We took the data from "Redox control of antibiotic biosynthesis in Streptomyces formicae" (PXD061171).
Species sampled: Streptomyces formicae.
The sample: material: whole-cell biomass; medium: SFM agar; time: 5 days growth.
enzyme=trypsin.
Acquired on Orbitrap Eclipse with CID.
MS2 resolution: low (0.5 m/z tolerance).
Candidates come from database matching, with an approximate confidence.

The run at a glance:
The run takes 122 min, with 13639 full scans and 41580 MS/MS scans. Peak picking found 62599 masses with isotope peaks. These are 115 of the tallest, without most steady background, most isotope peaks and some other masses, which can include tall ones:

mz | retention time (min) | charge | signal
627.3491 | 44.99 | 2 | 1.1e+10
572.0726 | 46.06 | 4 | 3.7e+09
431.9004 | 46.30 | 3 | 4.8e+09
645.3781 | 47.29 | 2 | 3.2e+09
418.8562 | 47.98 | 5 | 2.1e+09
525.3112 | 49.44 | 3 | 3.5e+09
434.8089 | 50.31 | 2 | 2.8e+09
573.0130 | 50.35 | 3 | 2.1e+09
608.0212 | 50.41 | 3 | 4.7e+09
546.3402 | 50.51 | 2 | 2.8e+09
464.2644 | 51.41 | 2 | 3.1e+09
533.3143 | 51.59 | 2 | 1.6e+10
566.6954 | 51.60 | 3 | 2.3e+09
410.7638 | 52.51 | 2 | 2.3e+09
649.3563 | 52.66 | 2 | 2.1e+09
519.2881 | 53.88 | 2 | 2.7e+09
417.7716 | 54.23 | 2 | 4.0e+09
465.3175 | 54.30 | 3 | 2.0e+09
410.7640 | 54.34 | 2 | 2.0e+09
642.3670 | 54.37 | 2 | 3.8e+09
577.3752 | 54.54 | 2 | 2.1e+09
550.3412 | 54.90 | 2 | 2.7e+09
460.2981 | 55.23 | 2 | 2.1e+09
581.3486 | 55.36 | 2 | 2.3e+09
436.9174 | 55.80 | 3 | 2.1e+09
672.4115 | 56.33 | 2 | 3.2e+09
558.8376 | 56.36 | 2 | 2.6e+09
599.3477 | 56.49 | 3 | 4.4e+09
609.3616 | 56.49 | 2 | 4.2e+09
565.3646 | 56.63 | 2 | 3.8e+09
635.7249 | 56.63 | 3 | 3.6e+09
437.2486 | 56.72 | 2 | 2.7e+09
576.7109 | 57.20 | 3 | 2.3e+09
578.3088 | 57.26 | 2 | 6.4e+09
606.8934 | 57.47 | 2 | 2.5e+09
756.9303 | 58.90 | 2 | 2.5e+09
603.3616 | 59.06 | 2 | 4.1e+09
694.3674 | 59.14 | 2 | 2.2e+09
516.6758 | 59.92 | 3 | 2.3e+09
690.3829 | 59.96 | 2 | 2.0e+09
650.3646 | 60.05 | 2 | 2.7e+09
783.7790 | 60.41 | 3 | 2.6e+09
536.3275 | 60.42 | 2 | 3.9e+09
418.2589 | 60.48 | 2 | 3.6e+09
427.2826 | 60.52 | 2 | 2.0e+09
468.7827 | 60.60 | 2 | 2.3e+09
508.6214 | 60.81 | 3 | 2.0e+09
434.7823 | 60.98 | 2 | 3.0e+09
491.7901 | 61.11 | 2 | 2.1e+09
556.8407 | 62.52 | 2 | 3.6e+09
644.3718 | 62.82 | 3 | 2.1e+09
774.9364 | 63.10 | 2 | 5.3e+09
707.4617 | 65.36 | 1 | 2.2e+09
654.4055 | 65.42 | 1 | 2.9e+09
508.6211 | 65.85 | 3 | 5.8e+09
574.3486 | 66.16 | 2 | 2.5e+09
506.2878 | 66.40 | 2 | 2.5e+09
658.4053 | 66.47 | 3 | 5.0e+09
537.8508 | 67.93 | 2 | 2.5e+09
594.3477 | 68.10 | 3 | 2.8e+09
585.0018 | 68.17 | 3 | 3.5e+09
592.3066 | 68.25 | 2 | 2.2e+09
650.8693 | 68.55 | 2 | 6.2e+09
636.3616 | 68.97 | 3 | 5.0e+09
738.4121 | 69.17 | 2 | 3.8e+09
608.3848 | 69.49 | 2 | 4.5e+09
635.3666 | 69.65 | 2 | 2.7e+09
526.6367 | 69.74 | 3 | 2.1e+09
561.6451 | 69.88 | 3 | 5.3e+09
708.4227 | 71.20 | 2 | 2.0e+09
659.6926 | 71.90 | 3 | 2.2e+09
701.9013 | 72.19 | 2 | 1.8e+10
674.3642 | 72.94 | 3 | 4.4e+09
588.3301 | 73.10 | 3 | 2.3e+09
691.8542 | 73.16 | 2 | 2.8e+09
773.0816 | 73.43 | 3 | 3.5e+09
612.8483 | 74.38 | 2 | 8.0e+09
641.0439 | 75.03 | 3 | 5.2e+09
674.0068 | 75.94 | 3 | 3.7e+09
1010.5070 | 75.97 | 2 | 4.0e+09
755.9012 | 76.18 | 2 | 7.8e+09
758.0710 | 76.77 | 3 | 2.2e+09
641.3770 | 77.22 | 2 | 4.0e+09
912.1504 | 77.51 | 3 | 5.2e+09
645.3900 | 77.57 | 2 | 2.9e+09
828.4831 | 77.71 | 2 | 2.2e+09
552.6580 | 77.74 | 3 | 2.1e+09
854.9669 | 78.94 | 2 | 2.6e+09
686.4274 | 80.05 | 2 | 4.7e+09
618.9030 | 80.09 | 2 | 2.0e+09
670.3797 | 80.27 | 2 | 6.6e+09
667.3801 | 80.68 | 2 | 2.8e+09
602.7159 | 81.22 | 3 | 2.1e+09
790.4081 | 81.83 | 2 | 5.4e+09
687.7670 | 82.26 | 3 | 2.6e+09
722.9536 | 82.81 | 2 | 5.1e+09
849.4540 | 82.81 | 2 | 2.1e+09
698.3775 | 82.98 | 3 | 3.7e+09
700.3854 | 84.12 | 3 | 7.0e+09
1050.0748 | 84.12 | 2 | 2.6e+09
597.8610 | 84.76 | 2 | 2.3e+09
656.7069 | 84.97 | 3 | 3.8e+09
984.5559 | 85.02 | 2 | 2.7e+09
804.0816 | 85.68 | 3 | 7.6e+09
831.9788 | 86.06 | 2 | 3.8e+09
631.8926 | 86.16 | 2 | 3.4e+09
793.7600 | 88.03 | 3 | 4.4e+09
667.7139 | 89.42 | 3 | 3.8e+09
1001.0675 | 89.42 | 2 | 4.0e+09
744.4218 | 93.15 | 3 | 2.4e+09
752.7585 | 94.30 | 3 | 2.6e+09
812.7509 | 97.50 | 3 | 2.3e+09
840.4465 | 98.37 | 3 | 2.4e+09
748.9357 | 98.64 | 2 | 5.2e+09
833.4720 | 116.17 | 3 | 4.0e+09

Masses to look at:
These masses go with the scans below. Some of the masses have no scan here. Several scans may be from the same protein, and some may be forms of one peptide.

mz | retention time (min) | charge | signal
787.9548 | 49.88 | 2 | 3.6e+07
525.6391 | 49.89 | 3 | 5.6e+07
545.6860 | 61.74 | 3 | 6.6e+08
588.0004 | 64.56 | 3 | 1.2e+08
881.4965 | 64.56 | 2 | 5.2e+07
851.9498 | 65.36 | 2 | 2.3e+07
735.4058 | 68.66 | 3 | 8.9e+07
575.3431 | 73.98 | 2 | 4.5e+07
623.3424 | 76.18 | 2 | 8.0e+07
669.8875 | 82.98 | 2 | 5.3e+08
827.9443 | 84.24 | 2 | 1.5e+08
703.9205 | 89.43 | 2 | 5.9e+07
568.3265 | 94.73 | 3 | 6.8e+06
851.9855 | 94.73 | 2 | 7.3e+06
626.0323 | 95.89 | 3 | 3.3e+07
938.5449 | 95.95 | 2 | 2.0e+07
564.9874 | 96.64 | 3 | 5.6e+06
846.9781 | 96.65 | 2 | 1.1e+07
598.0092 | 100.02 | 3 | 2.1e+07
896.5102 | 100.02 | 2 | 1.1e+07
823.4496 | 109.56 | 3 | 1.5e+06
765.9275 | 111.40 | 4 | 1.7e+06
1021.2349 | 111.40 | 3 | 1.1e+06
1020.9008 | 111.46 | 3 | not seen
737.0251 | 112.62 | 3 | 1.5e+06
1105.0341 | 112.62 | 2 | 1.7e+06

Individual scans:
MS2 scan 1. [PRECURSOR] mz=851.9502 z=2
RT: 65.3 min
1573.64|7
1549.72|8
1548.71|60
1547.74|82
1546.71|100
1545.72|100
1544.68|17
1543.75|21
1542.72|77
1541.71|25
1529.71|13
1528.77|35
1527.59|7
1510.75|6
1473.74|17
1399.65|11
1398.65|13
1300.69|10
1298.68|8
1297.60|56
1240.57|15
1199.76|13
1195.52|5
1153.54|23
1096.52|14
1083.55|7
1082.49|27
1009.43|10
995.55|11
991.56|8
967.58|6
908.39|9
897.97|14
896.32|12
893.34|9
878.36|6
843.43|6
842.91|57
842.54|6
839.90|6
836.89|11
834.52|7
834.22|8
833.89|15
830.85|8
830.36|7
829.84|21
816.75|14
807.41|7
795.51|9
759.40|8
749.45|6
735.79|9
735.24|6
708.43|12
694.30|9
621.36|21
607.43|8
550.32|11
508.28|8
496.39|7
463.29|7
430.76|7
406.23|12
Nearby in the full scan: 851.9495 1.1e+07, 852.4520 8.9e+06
Sequence: [TMTpro]-TGSASSTLSGFVER
Estimated confidence: secure
Source protein: Putative transcriptional regulator (KY5_1389c, A0A291Q4I0)
Fragment matches:
b1	406.23
b2	463.29
b3 or y4	550.32
y5	607.43
b4	621.36
y6	694.30
b5	708.43
b6	795.51
y7	807.41
precursor-18^2+	842.91
b7-18	878.36
b7	896.32
y8	908.39
b8-18	991.56
y9	995.55
b8	1009.43
y10	1082.49
y10 13C	1083.55
b9	1096.52
y11 or b10	1153.54
y12	1240.57
y13	1297.60
y13 13C	1298.68
b11	1300.69
b13-18	1510.75
b13	1528.77
b13 13C	1529.71

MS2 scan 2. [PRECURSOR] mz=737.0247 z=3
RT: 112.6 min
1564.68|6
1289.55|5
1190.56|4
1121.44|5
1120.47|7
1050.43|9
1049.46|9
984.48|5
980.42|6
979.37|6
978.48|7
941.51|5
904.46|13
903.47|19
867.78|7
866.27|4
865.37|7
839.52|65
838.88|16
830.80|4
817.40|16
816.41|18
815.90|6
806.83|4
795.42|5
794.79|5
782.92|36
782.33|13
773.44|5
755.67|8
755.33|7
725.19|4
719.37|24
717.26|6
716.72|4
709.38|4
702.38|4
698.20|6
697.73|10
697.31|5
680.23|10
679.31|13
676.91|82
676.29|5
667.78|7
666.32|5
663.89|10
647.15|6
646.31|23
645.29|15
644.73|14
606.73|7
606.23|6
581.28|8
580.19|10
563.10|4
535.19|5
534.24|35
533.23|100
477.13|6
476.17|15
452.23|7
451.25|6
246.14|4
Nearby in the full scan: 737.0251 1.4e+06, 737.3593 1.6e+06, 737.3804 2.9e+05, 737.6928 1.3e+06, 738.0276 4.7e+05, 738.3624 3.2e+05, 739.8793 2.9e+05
Sequence: SYDDVVADLAASVSGLLGDDAR
Estimated confidence: secure
Source protein: Aldehyde dehydrogenase, PaaZ (KY5_4116c, A0A291QCD0)
Fragment matches:
y2	246.14
y9^2+	452.23
y4	476.17
y4 13C	477.13
y5	533.23
y5 13C	534.24
b5	580.19
b13-18^2+	644.73
y6	646.31
y6 13C	647.15
y14-18^2+	663.89
b6	679.31
b14^2+	697.73
b16-18^2+	773.44
b16^2+	782.33
y17^2+	815.90
y8	816.41
b17^2+	838.88
b8	865.37
b8 13C	866.27
y9	903.47
y9 13C	904.46
b9	978.48
y10-18	984.48
b10	1049.46
b11	1120.47
b11 13C	1121.44

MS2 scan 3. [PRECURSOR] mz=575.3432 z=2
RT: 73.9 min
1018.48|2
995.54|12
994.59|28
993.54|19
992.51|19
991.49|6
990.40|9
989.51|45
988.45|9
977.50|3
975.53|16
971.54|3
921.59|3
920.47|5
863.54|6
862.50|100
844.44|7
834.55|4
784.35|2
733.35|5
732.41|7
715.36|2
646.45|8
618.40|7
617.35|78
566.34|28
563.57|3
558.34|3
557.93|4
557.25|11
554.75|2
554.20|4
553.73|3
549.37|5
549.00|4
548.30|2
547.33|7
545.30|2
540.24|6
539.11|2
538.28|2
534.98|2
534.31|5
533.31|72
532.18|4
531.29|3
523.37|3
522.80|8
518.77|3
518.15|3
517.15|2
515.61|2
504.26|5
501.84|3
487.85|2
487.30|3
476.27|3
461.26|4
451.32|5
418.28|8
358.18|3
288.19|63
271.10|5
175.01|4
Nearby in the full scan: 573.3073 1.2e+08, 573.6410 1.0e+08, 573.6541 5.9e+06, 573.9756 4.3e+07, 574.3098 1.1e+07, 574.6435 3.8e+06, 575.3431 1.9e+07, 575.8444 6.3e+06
Sequence: [TMTpro]-LDLSELR
Estimated confidence: secure
Source protein: Siderophore biosynthesis non-ribosomal peptide synthetase modules (KY5_0291, A0A291Q0P4)
Fragment matches:
y1	175.01
y2	288.19
b1	418.28
y4-17	487.30
y4	504.26
b2	533.31
b2 13C	534.31
precursor-18^2+	566.34
y5	617.35
b3	646.45
y6	732.41
b5-18	844.44
b5	862.50
b5 13C	863.54
b6	975.53

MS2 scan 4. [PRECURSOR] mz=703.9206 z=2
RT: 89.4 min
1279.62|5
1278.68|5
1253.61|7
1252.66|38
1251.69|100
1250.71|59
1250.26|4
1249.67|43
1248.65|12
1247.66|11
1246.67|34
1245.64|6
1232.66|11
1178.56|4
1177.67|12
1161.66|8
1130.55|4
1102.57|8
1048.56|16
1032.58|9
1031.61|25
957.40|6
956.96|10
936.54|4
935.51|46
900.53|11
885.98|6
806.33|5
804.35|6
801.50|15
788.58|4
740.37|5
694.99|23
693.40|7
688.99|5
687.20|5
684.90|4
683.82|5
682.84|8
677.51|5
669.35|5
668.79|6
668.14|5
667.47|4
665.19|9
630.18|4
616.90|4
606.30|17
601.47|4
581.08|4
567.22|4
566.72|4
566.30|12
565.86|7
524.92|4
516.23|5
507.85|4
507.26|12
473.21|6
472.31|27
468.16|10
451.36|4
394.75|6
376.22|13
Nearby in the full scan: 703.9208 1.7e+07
Sequence: [TMTpro]-AMVSLEILAR
Estimated confidence: secure
Source protein: Aldehyde dehydrogenase, PaaZ (KY5_4116c, A0A291QCD0)
Fragment matches:
b1	376.22
y4	472.31
y4 13C	473.21
b2	507.26
y9^2+	516.23
y5	601.47
b3	606.30
b4	693.40
precursor-18^2+	694.99
b5-18	788.58
y7	801.50
b5	806.33
y8	900.53
b6	935.51
b6 13C	936.54
y9	1031.61
y9 13C	1032.58
b7	1048.56
b8	1161.66
b9	1232.66

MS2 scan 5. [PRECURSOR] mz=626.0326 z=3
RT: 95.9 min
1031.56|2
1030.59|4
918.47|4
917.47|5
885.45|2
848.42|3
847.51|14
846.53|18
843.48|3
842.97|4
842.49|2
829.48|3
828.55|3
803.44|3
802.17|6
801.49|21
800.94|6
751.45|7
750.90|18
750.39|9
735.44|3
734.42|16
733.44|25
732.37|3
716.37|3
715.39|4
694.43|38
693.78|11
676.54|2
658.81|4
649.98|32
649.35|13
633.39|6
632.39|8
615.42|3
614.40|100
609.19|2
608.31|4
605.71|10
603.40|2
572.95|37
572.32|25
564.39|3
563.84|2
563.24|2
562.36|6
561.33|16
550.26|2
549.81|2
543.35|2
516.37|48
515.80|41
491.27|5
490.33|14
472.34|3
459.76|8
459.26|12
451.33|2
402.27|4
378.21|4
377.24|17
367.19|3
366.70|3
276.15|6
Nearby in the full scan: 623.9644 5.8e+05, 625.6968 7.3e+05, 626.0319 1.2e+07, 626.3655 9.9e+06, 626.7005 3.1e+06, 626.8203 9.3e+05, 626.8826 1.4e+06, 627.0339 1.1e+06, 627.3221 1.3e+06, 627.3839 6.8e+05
Sequence: [TMTpro]-ANLEANLITAALTTR
Estimated confidence: secure
Source protein: 3-oxoacyl-[acyl-carrier protein] reductase (KY5_0201, A0A291Q0H6)
Fragment matches:
y2	276.15
y7^2+	367.19
y3	377.24
y3 13C	378.21
b6^2+	459.26
y4 or b2	490.33
b7^2+	515.80
y5-18	543.35
y5	561.33
y5 13C	562.36
b8^2+	572.32
y11^2+	572.95
b3	603.40
y6	632.39
b10-18^2+	649.35
y13^2+ or b11^2+	693.78
b4	732.37
y7	733.44
b12^2+	750.39
y14^2+	750.90
b13^2+	800.94
b5	803.44
y8-18	828.55
y8-17	829.48
y8	846.53
b6	917.47
b7	1030.59
b7 13C	1031.56

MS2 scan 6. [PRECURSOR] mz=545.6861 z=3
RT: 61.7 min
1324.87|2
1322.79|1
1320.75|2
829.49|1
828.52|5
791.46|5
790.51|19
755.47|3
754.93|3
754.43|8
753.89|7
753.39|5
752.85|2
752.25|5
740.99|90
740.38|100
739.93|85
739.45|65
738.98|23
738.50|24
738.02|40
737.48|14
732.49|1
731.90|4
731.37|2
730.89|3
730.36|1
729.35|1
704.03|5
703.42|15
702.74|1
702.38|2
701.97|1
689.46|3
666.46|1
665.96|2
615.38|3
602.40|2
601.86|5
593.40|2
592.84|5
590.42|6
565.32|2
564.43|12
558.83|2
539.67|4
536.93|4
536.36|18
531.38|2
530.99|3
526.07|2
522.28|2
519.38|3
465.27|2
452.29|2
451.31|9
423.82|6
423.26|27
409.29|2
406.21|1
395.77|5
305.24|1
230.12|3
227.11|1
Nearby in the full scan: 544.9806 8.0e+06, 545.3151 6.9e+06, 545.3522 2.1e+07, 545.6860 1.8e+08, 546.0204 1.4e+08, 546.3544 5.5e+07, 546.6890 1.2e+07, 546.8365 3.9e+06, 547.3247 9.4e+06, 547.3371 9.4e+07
Sequence: [TMTpro]-TLAVRPEIK[TMTpro]
Estimated confidence: probable
Source protein: Aldehyde dehydrogenase, PaaZ (KY5_4116c, A0A291QCD0)
Fragment matches:
y4^2+	395.77
b5^2+	423.26
y1	451.31
y1 13C	452.29
b2	519.38
b7^2+	536.36
y2	564.43
y2 13C	565.32
b3	590.42
b8^2+	592.84
y8^2+	615.38
b4	689.46
y4	790.51
y4 13C	791.46
b5-17	828.52
b5-17 13C	829.49

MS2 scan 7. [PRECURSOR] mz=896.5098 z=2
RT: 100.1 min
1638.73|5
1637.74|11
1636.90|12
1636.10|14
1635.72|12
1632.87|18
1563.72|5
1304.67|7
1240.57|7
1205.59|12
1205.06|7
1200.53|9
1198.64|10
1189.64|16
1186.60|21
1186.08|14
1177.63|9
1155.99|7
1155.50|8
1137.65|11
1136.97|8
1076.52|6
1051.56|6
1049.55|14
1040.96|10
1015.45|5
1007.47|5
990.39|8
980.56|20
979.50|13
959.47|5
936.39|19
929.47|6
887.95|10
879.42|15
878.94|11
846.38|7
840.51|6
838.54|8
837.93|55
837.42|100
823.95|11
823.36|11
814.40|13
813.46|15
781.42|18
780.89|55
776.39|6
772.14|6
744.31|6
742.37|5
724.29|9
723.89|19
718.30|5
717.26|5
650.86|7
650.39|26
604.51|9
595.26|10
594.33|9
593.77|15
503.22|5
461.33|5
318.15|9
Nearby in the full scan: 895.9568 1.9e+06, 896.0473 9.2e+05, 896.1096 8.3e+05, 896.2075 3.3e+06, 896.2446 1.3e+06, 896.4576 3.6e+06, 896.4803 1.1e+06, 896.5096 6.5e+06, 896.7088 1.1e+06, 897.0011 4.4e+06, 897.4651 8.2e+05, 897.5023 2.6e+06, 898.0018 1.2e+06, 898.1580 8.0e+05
Sequence: [TMTpro]-ALDLFDAFGSK[TMTpro]
Estimated confidence: probable
Source protein: Alpha/beta hydrolase (KY5_7500c, A0A291QLS6)
Fragment matches:
a2	461.33
y3	595.26
b3	604.51
b4	717.26
y4-18	724.29
y4	742.37
y5	813.46
b5-18	846.38
b6	979.50

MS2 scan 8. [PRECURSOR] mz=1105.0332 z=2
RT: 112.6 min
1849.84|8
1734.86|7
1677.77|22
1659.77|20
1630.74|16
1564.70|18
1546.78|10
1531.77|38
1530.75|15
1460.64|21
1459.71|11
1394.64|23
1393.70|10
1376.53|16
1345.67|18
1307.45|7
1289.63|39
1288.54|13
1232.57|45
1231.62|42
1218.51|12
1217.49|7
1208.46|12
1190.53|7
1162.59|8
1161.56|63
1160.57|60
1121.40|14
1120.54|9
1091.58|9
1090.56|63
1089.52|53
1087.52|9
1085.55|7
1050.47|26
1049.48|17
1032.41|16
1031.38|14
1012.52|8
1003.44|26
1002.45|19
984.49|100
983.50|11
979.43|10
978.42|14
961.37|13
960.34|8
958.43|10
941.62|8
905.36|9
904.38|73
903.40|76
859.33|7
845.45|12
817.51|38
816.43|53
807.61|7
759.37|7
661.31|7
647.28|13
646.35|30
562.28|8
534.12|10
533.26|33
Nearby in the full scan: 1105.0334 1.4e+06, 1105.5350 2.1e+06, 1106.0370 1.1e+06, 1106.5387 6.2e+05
Same neutral mass as scan 2, in a different charge state and at about the same time. Recurring here: that scan's b9, b10, b11, y5, y6, y8 and y9.
Sequence: SYDDVVADLAASVSGLLGDDAR
Estimated confidence: secure
Source protein: Aldehyde dehydrogenase, PaaZ (KY5_4116c, A0A291QCD0)
Fragment matches:
y5	533.26
y5 13C	534.12
b5-18	562.28
y6	646.35
y6 13C	647.28
b6-18	661.31
y7	759.37
y8	816.43
y9	903.40
b9-18	960.34
b9-17	961.37
b9	978.42
b9 13C	979.43
y10-18	984.49
y10	1002.45
b10-18	1031.38
b10-17	1032.41
b10	1049.48
y11	1089.52
b11	1120.54
y12	1160.57
b12-17	1190.53
y13	1231.62
b13-18	1288.54
b14	1393.70
y15	1459.71
y16	1530.75

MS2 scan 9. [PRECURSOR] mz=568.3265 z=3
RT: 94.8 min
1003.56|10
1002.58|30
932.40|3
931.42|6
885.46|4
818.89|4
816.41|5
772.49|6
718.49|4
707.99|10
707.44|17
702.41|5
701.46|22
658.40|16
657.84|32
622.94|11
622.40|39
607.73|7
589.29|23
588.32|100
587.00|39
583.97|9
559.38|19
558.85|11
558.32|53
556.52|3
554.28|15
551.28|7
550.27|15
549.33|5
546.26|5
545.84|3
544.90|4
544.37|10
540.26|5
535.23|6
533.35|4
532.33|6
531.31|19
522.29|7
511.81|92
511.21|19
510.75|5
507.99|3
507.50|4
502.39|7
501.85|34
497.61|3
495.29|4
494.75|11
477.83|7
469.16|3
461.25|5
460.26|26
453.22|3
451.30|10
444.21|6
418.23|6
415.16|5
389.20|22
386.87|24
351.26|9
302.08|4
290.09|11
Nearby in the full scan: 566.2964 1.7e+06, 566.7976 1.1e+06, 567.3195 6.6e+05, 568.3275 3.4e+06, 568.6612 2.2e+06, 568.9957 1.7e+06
Sequence: [TMTpro]-IGLLADDIGAAVDR
Estimated confidence: secure
Source protein: Glutamate decarboxylase (KY5_7757, A0A291QMW8)
Fragment matches:
y2	290.09
y7^2+ or b4^2+	351.26
b5^2+	386.87
y3	389.20
b1	418.23
y4	460.26
y4 13C	461.25
y10^2+ or b7^2+	501.85
y5	531.31
y5 13C	532.33
y11^2+ or b8^2+	558.32
b9^2+	587.00
y6	588.32
y6 13C	589.29
b10^2+	622.40
b11^2+	657.84
b4 or y7	701.46
b12^2+	707.44
b5	772.49
y8	816.41
y9	931.42
y9 13C	932.40
b7 or y10	1002.58

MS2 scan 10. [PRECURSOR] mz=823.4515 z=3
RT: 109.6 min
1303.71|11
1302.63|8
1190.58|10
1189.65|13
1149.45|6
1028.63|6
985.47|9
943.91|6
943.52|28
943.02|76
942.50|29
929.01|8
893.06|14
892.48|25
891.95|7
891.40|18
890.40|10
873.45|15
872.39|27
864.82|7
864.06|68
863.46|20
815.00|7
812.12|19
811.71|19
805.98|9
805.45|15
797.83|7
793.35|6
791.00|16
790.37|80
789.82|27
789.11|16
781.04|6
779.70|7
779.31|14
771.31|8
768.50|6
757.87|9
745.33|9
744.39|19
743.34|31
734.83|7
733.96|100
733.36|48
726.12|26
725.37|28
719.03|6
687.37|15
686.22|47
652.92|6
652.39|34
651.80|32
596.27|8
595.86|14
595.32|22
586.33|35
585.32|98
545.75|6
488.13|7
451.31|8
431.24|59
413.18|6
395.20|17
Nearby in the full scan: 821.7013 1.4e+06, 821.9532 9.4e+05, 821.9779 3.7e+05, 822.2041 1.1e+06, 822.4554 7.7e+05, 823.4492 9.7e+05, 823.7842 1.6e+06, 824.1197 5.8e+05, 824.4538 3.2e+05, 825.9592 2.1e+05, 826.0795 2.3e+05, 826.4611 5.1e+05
Sequence: [TMTpro]-ITLDDDLVLYLFGTPGQQR
Estimated confidence: probable
Source protein: Putative ATP/GTP-binding protein (KY5_5430, A0A291QFW1)
Fragment matches:
y3-18	413.18
y3	431.24
y4	488.13
y5	585.32
y5 13C	586.33
b9^2+	651.80
y6	686.22
y6 13C	687.37
y7-18	725.37
b10^2+	733.36
y7	743.34
y7 13C	744.39
b11-18^2+	781.04
b11^2+	790.37
b12^2+	863.46
y8-18	872.39
y8-18 13C	873.45
y8	890.40
b13^2+	892.48
b14^2+	943.02
b8	1189.65
b8 13C	1190.58
b9	1302.63

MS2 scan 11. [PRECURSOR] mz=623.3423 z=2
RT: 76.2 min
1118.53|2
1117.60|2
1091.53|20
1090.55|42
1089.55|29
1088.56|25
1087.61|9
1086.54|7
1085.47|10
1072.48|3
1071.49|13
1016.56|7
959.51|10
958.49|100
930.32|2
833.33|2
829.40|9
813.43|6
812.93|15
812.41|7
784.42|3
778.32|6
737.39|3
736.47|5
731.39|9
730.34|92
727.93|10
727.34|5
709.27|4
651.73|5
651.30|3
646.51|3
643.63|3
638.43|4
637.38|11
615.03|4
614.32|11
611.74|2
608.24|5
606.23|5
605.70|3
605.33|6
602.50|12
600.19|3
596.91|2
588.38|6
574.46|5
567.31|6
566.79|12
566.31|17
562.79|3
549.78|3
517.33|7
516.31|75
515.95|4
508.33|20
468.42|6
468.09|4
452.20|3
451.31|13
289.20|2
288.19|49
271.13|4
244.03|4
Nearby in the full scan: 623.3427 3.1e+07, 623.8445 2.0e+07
Sequence: [TMTpro]-YFDVELR
Estimated confidence: probable
Source protein: Glutamate decarboxylase (KY5_7757, A0A291QMW8)
Fragment matches:
y2-17	271.13
y2	288.19
y4	516.31
y4 13C	517.33
b3	730.34
b3 13C	731.39
y6	778.32
b4	829.40
b5	958.49
b5 13C	959.51
b6	1071.49
b6 13C	1072.48

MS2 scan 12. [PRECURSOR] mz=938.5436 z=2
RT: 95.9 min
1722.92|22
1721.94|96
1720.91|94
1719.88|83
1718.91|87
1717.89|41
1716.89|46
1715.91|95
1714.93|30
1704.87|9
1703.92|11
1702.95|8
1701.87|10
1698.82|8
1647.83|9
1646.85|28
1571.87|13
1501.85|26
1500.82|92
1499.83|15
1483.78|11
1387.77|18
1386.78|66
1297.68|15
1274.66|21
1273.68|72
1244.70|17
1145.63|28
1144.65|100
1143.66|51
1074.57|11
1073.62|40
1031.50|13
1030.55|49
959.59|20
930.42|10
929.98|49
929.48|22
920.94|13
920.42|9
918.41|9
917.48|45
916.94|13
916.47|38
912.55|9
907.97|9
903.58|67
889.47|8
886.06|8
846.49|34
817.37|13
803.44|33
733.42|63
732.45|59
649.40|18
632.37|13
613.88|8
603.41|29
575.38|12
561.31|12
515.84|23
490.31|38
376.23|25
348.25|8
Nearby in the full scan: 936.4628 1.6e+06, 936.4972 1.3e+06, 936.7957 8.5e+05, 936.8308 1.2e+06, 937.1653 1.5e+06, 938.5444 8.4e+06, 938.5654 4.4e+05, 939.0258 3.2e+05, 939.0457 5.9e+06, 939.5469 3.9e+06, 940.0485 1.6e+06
Same neutral mass as scan 5, at another charge and at about the same time. Shared peaks include scan 5's b4, b5, b6, b7, y5, y6, y7 and y8.
Sequence: [TMTpro]-ANLEANLITAALTTR
Estimated confidence: secure
Source protein: 3-oxoacyl-[acyl-carrier protein] reductase (KY5_0201, A0A291Q0H6)
Fragment matches:
a1	348.25
b1	376.23
y4 or b2	490.31
y5	561.31
a3	575.38
b3	603.41
b9-18^2+	613.88
y6	632.37
b4	732.45
y7	733.42
b5	803.44
y8	846.49
a6	889.47
b6	917.48
b6 13C	918.41
precursor-18^2+	929.98
y9	959.59
b7	1030.55
b7 13C	1031.50
y10	1073.62
y10 13C	1074.57
b8	1143.66
y11	1144.65
y11 13C	1145.63
b9	1244.70
y12	1273.68
y12 13C	1274.66
b10-18	1297.68
y13	1386.78
y13 13C	1387.77
y14-17	1483.78
b12	1499.83
y14	1500.82
y14 13C	1501.85
b14	1701.87
b14 13C	1702.95

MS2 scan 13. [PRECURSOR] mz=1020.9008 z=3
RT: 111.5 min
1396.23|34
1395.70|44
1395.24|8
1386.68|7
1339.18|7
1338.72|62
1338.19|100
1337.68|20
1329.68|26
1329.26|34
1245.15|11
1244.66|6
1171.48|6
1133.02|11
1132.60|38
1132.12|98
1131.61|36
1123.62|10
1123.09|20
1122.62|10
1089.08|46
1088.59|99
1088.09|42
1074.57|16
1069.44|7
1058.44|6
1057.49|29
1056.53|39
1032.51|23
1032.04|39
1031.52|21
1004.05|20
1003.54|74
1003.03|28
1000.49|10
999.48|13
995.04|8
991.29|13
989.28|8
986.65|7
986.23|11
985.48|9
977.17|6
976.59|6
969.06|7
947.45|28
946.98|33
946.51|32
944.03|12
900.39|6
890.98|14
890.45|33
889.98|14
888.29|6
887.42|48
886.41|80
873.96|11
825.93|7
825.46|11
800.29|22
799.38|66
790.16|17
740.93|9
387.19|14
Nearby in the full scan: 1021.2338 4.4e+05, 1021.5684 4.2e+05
Sequence: [TMTpro]-AALVHEVVVEQVAELLGLSPESVDPR
Estimated confidence: secure
Source protein: Zinicin-like metallopeptidase (KY5_3196, A0A291Q9V3)
Fragment matches:
y3	387.19
b12^2+	790.16
y7	799.38
y7 13C	800.29
b13^2+	825.46
y8	886.41
y8 13C	887.42
b14^2+	890.45
b15^2+	946.98
y9	999.48
y9 13C	1000.49
b16^2+	1003.54
b17^2+	1032.04
y10	1056.53
y10 13C	1057.49
b18^2+	1088.59
b19-18^2+	1122.62
b19^2+	1132.12
b21^2+	1245.15
b23^2+	1338.19
b24^2+	1395.70

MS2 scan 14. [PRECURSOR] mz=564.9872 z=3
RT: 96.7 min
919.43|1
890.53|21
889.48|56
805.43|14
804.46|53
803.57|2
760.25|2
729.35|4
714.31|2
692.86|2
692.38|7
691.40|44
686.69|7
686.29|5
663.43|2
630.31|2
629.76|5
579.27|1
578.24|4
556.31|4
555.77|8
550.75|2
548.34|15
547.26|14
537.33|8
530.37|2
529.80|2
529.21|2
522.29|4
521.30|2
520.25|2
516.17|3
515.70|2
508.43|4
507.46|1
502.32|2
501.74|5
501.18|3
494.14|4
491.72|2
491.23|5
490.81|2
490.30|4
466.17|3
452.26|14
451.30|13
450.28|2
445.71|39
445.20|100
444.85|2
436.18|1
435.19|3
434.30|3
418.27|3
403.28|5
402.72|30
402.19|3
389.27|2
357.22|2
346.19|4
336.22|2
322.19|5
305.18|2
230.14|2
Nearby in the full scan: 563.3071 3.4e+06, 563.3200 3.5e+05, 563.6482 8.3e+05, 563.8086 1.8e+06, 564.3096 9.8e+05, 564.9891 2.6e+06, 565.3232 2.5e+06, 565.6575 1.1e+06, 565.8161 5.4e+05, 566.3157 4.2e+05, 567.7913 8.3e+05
Sequence: [TMTpro]-SADLLPEDLIFR
Estimated confidence: secure
Source protein: Glutamate decarboxylase (KY5_7757, A0A291QMW8)
Fragment matches:
y2-17	305.18
y2	322.19
b5^2+	402.72
y3-17	418.27
y7^2+	445.20
b6^2+	451.30
y8^2+	501.74
y4	548.34
b3	578.24
b3 13C	579.27
b4	691.40
b4 13C	692.38
b5	804.46
b5 13C	805.43
y7	889.48
y7 13C	890.53

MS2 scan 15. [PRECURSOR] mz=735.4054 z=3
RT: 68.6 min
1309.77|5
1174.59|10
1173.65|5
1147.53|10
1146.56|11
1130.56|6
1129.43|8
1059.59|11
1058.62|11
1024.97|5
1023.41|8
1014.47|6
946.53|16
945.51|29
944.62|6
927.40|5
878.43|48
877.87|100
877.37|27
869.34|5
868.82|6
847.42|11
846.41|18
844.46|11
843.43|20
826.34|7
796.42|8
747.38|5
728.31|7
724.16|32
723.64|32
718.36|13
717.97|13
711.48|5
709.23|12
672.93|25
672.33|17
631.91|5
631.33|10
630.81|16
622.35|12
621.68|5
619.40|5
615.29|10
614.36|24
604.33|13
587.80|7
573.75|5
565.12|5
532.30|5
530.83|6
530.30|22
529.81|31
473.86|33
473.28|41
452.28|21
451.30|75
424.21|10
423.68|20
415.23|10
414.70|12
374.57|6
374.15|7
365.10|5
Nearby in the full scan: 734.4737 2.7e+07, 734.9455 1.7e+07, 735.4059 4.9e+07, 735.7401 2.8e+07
Sequence: [TMTpro]-AGVNTVVIDSTDNYK[TMTpro]
Estimated confidence: secure
Source protein: Aldehyde dehydrogenase, PaaZ (KY5_4116c, A0A291QCD0)
Fragment matches:
b2-18	415.23
y1	451.30
y1 13C	452.28
b7^2+	473.28
b8^2+	529.81
b3	532.30
y7^2+	573.75
y2	614.36
y2 13C	615.29
b10^2+	631.33
b11-18^2+	672.33
y3-17	711.48
y3	728.31
b5	747.38
y4-17	826.34
y4	843.43
y4 13C	844.46
b6	846.41
b6 13C	847.42
b14^2+	877.87
y5	944.62
b7	945.51
b7 13C	946.53
y6-17	1014.47
b8	1058.62
y7	1146.56
y7 13C	1147.53
b9	1173.65

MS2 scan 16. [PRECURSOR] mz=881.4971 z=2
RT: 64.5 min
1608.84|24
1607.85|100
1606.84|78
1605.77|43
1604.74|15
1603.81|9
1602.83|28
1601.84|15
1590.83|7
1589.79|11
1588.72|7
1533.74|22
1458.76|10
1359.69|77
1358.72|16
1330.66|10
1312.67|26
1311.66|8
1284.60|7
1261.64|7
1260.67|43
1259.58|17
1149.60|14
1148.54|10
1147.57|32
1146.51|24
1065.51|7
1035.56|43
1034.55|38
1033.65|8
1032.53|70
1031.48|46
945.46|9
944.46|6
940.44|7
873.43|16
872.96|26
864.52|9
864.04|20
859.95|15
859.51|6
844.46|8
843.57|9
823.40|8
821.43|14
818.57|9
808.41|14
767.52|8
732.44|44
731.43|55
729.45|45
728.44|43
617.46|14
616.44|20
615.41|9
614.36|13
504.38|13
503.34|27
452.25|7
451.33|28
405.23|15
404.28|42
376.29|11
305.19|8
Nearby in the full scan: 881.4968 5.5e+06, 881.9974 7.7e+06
Relative to scan 15, this peptide measures about 442.21 Da lighter. The peaks in common include that scan's y1, y2, y3, y4, y5 and y7. Moved by the same mass: scan 15's b6 to 404.28 (b1 here), b7 to 503.34 (b2 here), b8 to 616.44 (b3 here), b9 to 731.43 (b4 here).
Sequence: [TMTpro]-VVIDSTDNYK[TMTpro]
Estimated confidence: secure
Source protein: Aldehyde dehydrogenase, PaaZ (KY5_4116c, A0A291QCD0)
Fragment matches:
a1	376.29
b1	404.28
b1 13C	405.23
y1	451.33
y1 13C	452.25
b2	503.34
y2	614.36
b3	616.44
y3	728.44
b4	731.43
b5	818.57
y4	843.57
precursor-17^2+	873.43
y5	944.46
y6	1031.48
b7	1034.55
y7	1146.51
y8	1259.58
b9	1311.66
y9	1358.72

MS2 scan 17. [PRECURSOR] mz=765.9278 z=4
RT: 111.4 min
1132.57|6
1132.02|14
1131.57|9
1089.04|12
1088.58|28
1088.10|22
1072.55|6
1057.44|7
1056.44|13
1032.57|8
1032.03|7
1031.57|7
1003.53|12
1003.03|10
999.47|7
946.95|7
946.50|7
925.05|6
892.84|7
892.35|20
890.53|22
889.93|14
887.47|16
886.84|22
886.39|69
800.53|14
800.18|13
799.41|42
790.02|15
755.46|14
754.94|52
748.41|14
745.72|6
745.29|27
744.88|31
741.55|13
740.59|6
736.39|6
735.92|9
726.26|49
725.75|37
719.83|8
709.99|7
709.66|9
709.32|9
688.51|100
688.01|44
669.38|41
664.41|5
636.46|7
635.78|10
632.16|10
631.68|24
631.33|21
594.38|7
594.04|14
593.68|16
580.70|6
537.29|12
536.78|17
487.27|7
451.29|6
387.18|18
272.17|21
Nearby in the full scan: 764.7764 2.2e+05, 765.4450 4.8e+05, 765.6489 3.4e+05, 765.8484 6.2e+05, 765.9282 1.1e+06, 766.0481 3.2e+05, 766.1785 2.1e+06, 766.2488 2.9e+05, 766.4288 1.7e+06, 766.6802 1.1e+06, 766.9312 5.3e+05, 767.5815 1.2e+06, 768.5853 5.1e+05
Same neutral mass as scan 13, at another charge and at about the same time. The peaks in common include scan 13's b17^2+, b18^2+, b19^2+, y3, y7, y8, y9 and y10.
Sequence: [TMTpro]-AALVHEVVVEQVAELLGLSPESVDPR
Estimated confidence: probable
Source protein: Zinicin-like metallopeptidase (KY5_3196, A0A291Q9V3)
Fragment matches:
y2	272.17
y3	387.18
b11^2+	740.59
b12^2+	790.02
y7	799.41
y8	886.39
b15^2+	946.50
y9	999.47
b16^2+	1003.53
b17^2+	1031.57
y10	1056.44
y10 13C	1057.44
b18^2+	1088.58
b19^2+	1132.02

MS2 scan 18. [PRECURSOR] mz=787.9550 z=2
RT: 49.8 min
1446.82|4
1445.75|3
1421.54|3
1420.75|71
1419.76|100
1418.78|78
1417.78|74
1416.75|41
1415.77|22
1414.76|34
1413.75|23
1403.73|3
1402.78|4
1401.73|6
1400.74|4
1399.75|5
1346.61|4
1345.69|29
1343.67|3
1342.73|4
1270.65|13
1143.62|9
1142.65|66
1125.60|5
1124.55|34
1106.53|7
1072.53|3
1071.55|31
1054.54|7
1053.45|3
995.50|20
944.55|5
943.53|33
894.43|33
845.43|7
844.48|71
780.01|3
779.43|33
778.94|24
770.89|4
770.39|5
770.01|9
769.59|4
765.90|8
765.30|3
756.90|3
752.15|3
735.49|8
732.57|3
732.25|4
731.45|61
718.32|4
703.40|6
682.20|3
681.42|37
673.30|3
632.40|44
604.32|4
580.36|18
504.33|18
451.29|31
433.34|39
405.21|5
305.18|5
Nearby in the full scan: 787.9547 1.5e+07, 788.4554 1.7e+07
Sequence: [TMTpro]-QAQVYTEK[TMTpro]
Estimated confidence: secure
Source protein: Aldehyde dehydrogenase, PaaZ (KY5_4116c, A0A291QCD0)
Fragment matches:
a1	405.21
b1 or y1-18	433.34
y1	451.29
b2	504.33
y2	580.36
a3	604.32
b3	632.40
y3	681.42
a4	703.40
b4	731.45
precursor-18^2+	779.43
y4	844.48
y4 13C	845.43
b5	894.43
y5	943.53
y5 13C	944.55
b6	995.50
y6-17	1054.54
y6	1071.55
y6 13C	1072.53
b7-18	1106.53
b7	1124.55
y7	1142.65
y7 13C	1143.62

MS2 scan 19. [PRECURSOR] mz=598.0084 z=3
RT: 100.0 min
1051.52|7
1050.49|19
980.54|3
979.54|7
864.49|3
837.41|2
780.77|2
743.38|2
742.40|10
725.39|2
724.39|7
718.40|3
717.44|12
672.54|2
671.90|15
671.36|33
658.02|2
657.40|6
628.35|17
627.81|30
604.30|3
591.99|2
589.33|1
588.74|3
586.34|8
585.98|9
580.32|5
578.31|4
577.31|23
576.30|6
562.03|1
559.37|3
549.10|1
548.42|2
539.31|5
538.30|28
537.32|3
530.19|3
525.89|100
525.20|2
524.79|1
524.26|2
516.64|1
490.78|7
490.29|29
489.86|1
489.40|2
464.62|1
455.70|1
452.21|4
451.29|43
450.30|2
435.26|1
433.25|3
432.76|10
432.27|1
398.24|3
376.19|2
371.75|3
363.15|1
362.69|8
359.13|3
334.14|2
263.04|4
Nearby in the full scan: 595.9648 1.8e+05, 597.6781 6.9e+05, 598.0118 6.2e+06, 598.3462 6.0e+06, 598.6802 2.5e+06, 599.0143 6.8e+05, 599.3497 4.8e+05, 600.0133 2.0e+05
Same neutral mass as scan 7, at another charge and at about the same time. Shared peaks include that scan's b3, b4, b6 and y4.
Sequence: [TMTpro]-ALDLFDAFGSK[TMTpro]
Estimated confidence: secure
Source protein: Alpha/beta hydrolase (KY5_7500c, A0A291QLS6)
Fragment matches:
y4^2+	371.75
y5-18^2+	398.24
b5^2+	432.76
y1	451.29
y1 13C	452.21
b2	489.40
b6^2+	490.29
b7^2+	525.89
y2	538.30
y2 13C	539.31
a3	576.30
y3-18	577.31
y8-18^2+	585.98
b3	604.30
b9^2+	627.81
b10^2+	671.36
b4	717.44
b4 13C	718.40
y4-18	724.39
y4-18 13C	725.39
y4	742.40
y4 13C	743.38
b5	864.49
b6	979.54
b6 13C	980.54
b7	1050.49
b7 13C	1051.52

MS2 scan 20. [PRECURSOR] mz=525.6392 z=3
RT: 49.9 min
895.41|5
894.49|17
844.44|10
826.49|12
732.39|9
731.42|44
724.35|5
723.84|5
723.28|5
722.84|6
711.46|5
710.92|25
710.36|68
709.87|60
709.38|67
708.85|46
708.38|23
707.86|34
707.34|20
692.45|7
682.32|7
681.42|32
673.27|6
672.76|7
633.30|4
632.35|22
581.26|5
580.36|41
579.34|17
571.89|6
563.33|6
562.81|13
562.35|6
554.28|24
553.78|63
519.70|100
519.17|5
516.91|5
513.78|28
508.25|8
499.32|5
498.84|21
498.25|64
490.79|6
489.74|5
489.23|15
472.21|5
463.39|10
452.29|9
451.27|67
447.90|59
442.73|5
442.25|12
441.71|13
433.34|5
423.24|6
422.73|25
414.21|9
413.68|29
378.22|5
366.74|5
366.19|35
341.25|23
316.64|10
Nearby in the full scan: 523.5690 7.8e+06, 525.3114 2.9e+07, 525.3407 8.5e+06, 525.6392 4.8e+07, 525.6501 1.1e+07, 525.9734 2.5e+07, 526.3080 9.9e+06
The same neutral mass as scan 18, in a different charge state and at about the same time. The peaks in common include that scan's b3, b4, b5, y1, y2, y3 and y4.
Sequence: [TMTpro]-QAQVYTEK[TMTpro]
Estimated confidence: secure
Source protein: Aldehyde dehydrogenase, PaaZ (KY5_4116c, A0A291QCD0)
Fragment matches:
y3^2+	341.25
b4^2+	366.19
y4-18^2+	413.68
y4^2+	422.73
b5^2+	447.90
y1	451.27
y1 13C	452.29
y5-18^2+	463.39
y5^2+	472.21
b6-18^2+	489.23
b6^2+	498.25
precursor-18^3+	519.70
b7-18^2+	553.78
y2-18	562.35
b7^2+ or y7-18^2+	562.81
y7^2+	571.89
y2	580.36
y2 13C	581.26
b3	632.35
b3 13C	633.30
y3	681.42
y3 13C	682.32
b4	731.42
b4 13C	732.39
y4-18	826.49
y4	844.44
b5	894.49
b5 13C	895.41

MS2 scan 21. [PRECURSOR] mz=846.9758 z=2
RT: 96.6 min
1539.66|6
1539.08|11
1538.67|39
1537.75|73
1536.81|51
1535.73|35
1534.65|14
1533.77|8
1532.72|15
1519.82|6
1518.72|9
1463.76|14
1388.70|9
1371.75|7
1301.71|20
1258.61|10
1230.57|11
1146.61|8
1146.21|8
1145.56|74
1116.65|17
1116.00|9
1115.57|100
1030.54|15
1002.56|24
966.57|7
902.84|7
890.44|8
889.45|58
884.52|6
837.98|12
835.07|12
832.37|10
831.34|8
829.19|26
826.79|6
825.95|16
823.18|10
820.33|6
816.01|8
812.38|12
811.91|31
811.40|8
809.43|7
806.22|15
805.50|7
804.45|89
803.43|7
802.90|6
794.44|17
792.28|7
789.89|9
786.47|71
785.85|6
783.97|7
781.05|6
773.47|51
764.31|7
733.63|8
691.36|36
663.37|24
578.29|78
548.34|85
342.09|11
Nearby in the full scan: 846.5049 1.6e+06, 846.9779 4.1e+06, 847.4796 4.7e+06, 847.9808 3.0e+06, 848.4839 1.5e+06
The same neutral mass as scan 14, in a different charge state and at about the same time. The peaks in common include that scan's b3, b4, b5, y4 and y7.
Sequence: [TMTpro]-SADLLPEDLIFR
Estimated confidence: secure
Source protein: Glutamate decarboxylase (KY5_7757, A0A291QMW8)
Fragment matches:
y4	548.34
b3	578.29
y5	663.37
b4	691.36
b5-18	786.47
y6	792.28
b5	804.45
b5 13C	805.50
precursor-18^2+	837.98
b6-17	884.52
y7	889.45
y7 13C	890.44
y8	1002.56
b7	1030.54
y9	1115.57
b8	1145.56
y10	1230.57
b9	1258.61
y11	1301.71
b10	1371.75
b11	1518.72
b11 13C	1519.82

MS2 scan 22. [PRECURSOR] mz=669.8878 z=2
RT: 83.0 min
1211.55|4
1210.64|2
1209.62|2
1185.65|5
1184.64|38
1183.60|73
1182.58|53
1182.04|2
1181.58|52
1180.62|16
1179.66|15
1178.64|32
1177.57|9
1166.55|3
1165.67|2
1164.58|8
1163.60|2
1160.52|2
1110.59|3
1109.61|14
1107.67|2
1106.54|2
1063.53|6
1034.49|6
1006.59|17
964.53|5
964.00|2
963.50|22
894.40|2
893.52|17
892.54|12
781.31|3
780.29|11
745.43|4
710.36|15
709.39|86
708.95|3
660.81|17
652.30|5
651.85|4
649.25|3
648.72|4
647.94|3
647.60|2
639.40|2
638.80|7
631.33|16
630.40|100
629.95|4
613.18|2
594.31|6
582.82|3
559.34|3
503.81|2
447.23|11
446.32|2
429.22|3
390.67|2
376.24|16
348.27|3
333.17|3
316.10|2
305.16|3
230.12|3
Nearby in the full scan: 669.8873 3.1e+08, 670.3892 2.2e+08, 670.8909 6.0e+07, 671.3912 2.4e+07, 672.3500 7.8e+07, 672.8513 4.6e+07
Sequence: [TMTpro]-AAFDALLGTR
Estimated confidence: secure
Source protein: Aldehyde dehydrogenase, PaaZ (KY5_4116c, A0A291QCD0)
Fragment matches:
y3	333.17
a1	348.27
b1	376.24
y4	446.32
b2	447.23
y5	559.34
b3	594.31
y6	630.40
y6 13C	631.33
precursor-18^2+	660.81
b4	709.39
b4 13C	710.36
y7	745.43
b5	780.29
b5 13C	781.31
y8	892.54
b6	893.52
b6 13C	894.40
y9	963.50
b7	1006.59
b8	1063.53
b9	1164.58
b9 13C	1165.67

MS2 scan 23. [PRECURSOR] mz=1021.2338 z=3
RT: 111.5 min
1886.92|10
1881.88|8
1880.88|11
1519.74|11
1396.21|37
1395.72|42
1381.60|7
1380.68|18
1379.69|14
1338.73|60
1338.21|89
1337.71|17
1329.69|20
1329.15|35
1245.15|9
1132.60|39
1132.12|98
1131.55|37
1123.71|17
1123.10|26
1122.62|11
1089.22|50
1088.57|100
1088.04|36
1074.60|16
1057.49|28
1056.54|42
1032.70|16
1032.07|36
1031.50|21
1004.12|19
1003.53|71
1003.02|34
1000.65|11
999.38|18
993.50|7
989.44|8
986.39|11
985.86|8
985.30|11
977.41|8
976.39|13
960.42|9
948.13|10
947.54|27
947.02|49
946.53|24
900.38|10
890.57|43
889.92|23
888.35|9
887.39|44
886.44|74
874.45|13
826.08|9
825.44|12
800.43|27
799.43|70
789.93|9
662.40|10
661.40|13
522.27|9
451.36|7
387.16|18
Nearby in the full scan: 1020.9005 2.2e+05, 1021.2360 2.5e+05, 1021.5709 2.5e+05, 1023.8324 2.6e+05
Sequence: [TMTpro]-AALVHEVVVEQVAELLGLSPESVDPR with an M+1 precursor
Estimated confidence: probable
Source protein: Zinicin-like metallopeptidase (KY5_3196, A0A291Q9V3)
Fragment matches:
y3	387.16
b12^2+	789.93
y7	799.43
y7 13C	800.43
b13^2+	825.44
y8	886.44
y8 13C	887.39
b14^2+	889.92
b15^2+	947.02
y9	999.38
b16^2+	1003.53
b17^2+	1032.07
y10	1056.54
y10 13C	1057.49
b18^2+	1088.57
b19-18^2+	1122.62
b8	1123.71
b19^2+	1132.12
b21^2+	1245.15
b23^2+	1338.21
b24^2+	1395.72

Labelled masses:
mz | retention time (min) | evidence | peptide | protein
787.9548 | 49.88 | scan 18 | [TMTpro]-QAQVYTEK[TMTpro] | Aldehyde dehydrogenase, PaaZ (A0A291QCD0)
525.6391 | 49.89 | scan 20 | [TMTpro]-QAQVYTEK[TMTpro] | Aldehyde dehydrogenase, PaaZ (A0A291QCD0)
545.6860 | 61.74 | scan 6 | [TMTpro]-TLAVRPEIK[TMTpro] | Aldehyde dehydrogenase, PaaZ (A0A291QCD0)
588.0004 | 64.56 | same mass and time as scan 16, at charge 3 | [TMTpro]-VVIDSTDNYK[TMTpro] | Aldehyde dehydrogenase, PaaZ (A0A291QCD0)
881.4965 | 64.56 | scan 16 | [TMTpro]-VVIDSTDNYK[TMTpro] | Aldehyde dehydrogenase, PaaZ (A0A291QCD0)
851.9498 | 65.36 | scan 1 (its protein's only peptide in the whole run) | [TMTpro]-TGSASSTLSGFVER | Putative transcriptional regulator (A0A291Q4I0) (rests on one peptide)
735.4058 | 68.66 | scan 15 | [TMTpro]-AGVNTVVIDSTDNYK[TMTpro] | Aldehyde dehydrogenase, PaaZ (A0A291QCD0)
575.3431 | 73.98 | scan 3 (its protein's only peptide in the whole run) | [TMTpro]-LDLSELR | Siderophore biosynthesis non-ribosomal peptide synthetase modules (A0A291Q0P4) (rests on one peptide)
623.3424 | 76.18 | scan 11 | [TMTpro]-YFDVELR | Glutamate decarboxylase (A0A291QMW8)
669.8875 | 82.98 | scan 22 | [TMTpro]-AAFDALLGTR | Aldehyde dehydrogenase, PaaZ (A0A291QCD0)
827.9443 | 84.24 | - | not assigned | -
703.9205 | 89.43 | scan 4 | [TMTpro]-AMVSLEILAR | Aldehyde dehydrogenase, PaaZ (A0A291QCD0)
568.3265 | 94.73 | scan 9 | [TMTpro]-IGLLADDIGAAVDR | Glutamate decarboxylase (A0A291QMW8)
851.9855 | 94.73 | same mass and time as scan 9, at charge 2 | [TMTpro]-IGLLADDIGAAVDR | Glutamate decarboxylase (A0A291QMW8)
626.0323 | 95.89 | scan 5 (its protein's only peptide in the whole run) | [TMTpro]-ANLEANLITAALTTR | 3-oxoacyl-[acyl-carrier protein] reductase (A0A291Q0H6) (rests on one peptide)
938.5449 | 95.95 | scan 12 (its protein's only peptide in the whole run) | [TMTpro]-ANLEANLITAALTTR | 3-oxoacyl-[acyl-carrier protein] reductase (A0A291Q0H6) (rests on one peptide)
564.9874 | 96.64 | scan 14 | [TMTpro]-SADLLPEDLIFR | Glutamate decarboxylase (A0A291QMW8)
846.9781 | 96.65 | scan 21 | [TMTpro]-SADLLPEDLIFR | Glutamate decarboxylase (A0A291QMW8)
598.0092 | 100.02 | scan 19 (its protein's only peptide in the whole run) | [TMTpro]-ALDLFDAFGSK[TMTpro] | Alpha/beta hydrolase (A0A291QLS6) (rests on one peptide)
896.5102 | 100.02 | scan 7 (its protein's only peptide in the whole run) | [TMTpro]-ALDLFDAFGSK[TMTpro] | Alpha/beta hydrolase (A0A291QLS6) (rests on one peptide)
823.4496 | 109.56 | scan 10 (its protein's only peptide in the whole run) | [TMTpro]-ITLDDDLVLYLFGTPGQQR | Putative ATP/GTP-binding protein (A0A291QFW1) (rests on one peptide)
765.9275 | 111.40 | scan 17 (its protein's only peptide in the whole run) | [TMTpro]-AALVHEVVVEQVAELLGLSPESVDPR | Zinicin-like metallopeptidase (A0A291Q9V3) (rests on one peptide)
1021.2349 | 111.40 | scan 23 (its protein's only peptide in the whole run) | [TMTpro]-AALVHEVVVEQVAELLGLSPESVDPR with an M+1 precursor | Zinicin-like metallopeptidase (A0A291Q9V3) (rests on one peptide)
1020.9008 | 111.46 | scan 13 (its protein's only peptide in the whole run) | [TMTpro]-AALVHEVVVEQVAELLGLSPESVDPR | Zinicin-like metallopeptidase (A0A291Q9V3) (rests on one peptide)
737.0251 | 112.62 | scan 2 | SYDDVVADLAASVSGLLGDDAR | Aldehyde dehydrogenase, PaaZ (A0A291QCD0)
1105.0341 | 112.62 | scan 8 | SYDDVVADLAASVSGLLGDDAR | Aldehyde dehydrogenase, PaaZ (A0A291QCD0)

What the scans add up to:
- Scans 2, 4, 6, 8, 15, 16, 18, 20 and 22: 7 peptides of Aldehyde dehydrogenase, PaaZ (KY5_4116c, A0A291QCD0). These scans cover residues 54-63, 118-127, 280-288, 308-330 and 369-390 of its 563 residues.
- Scans 9, 11, 14 and 21: 3 peptides of Glutamate decarboxylase (KY5_7757, A0A291QMW8). These scans cover residues 173-179, 292-303 and 433-446 of its 464 residues.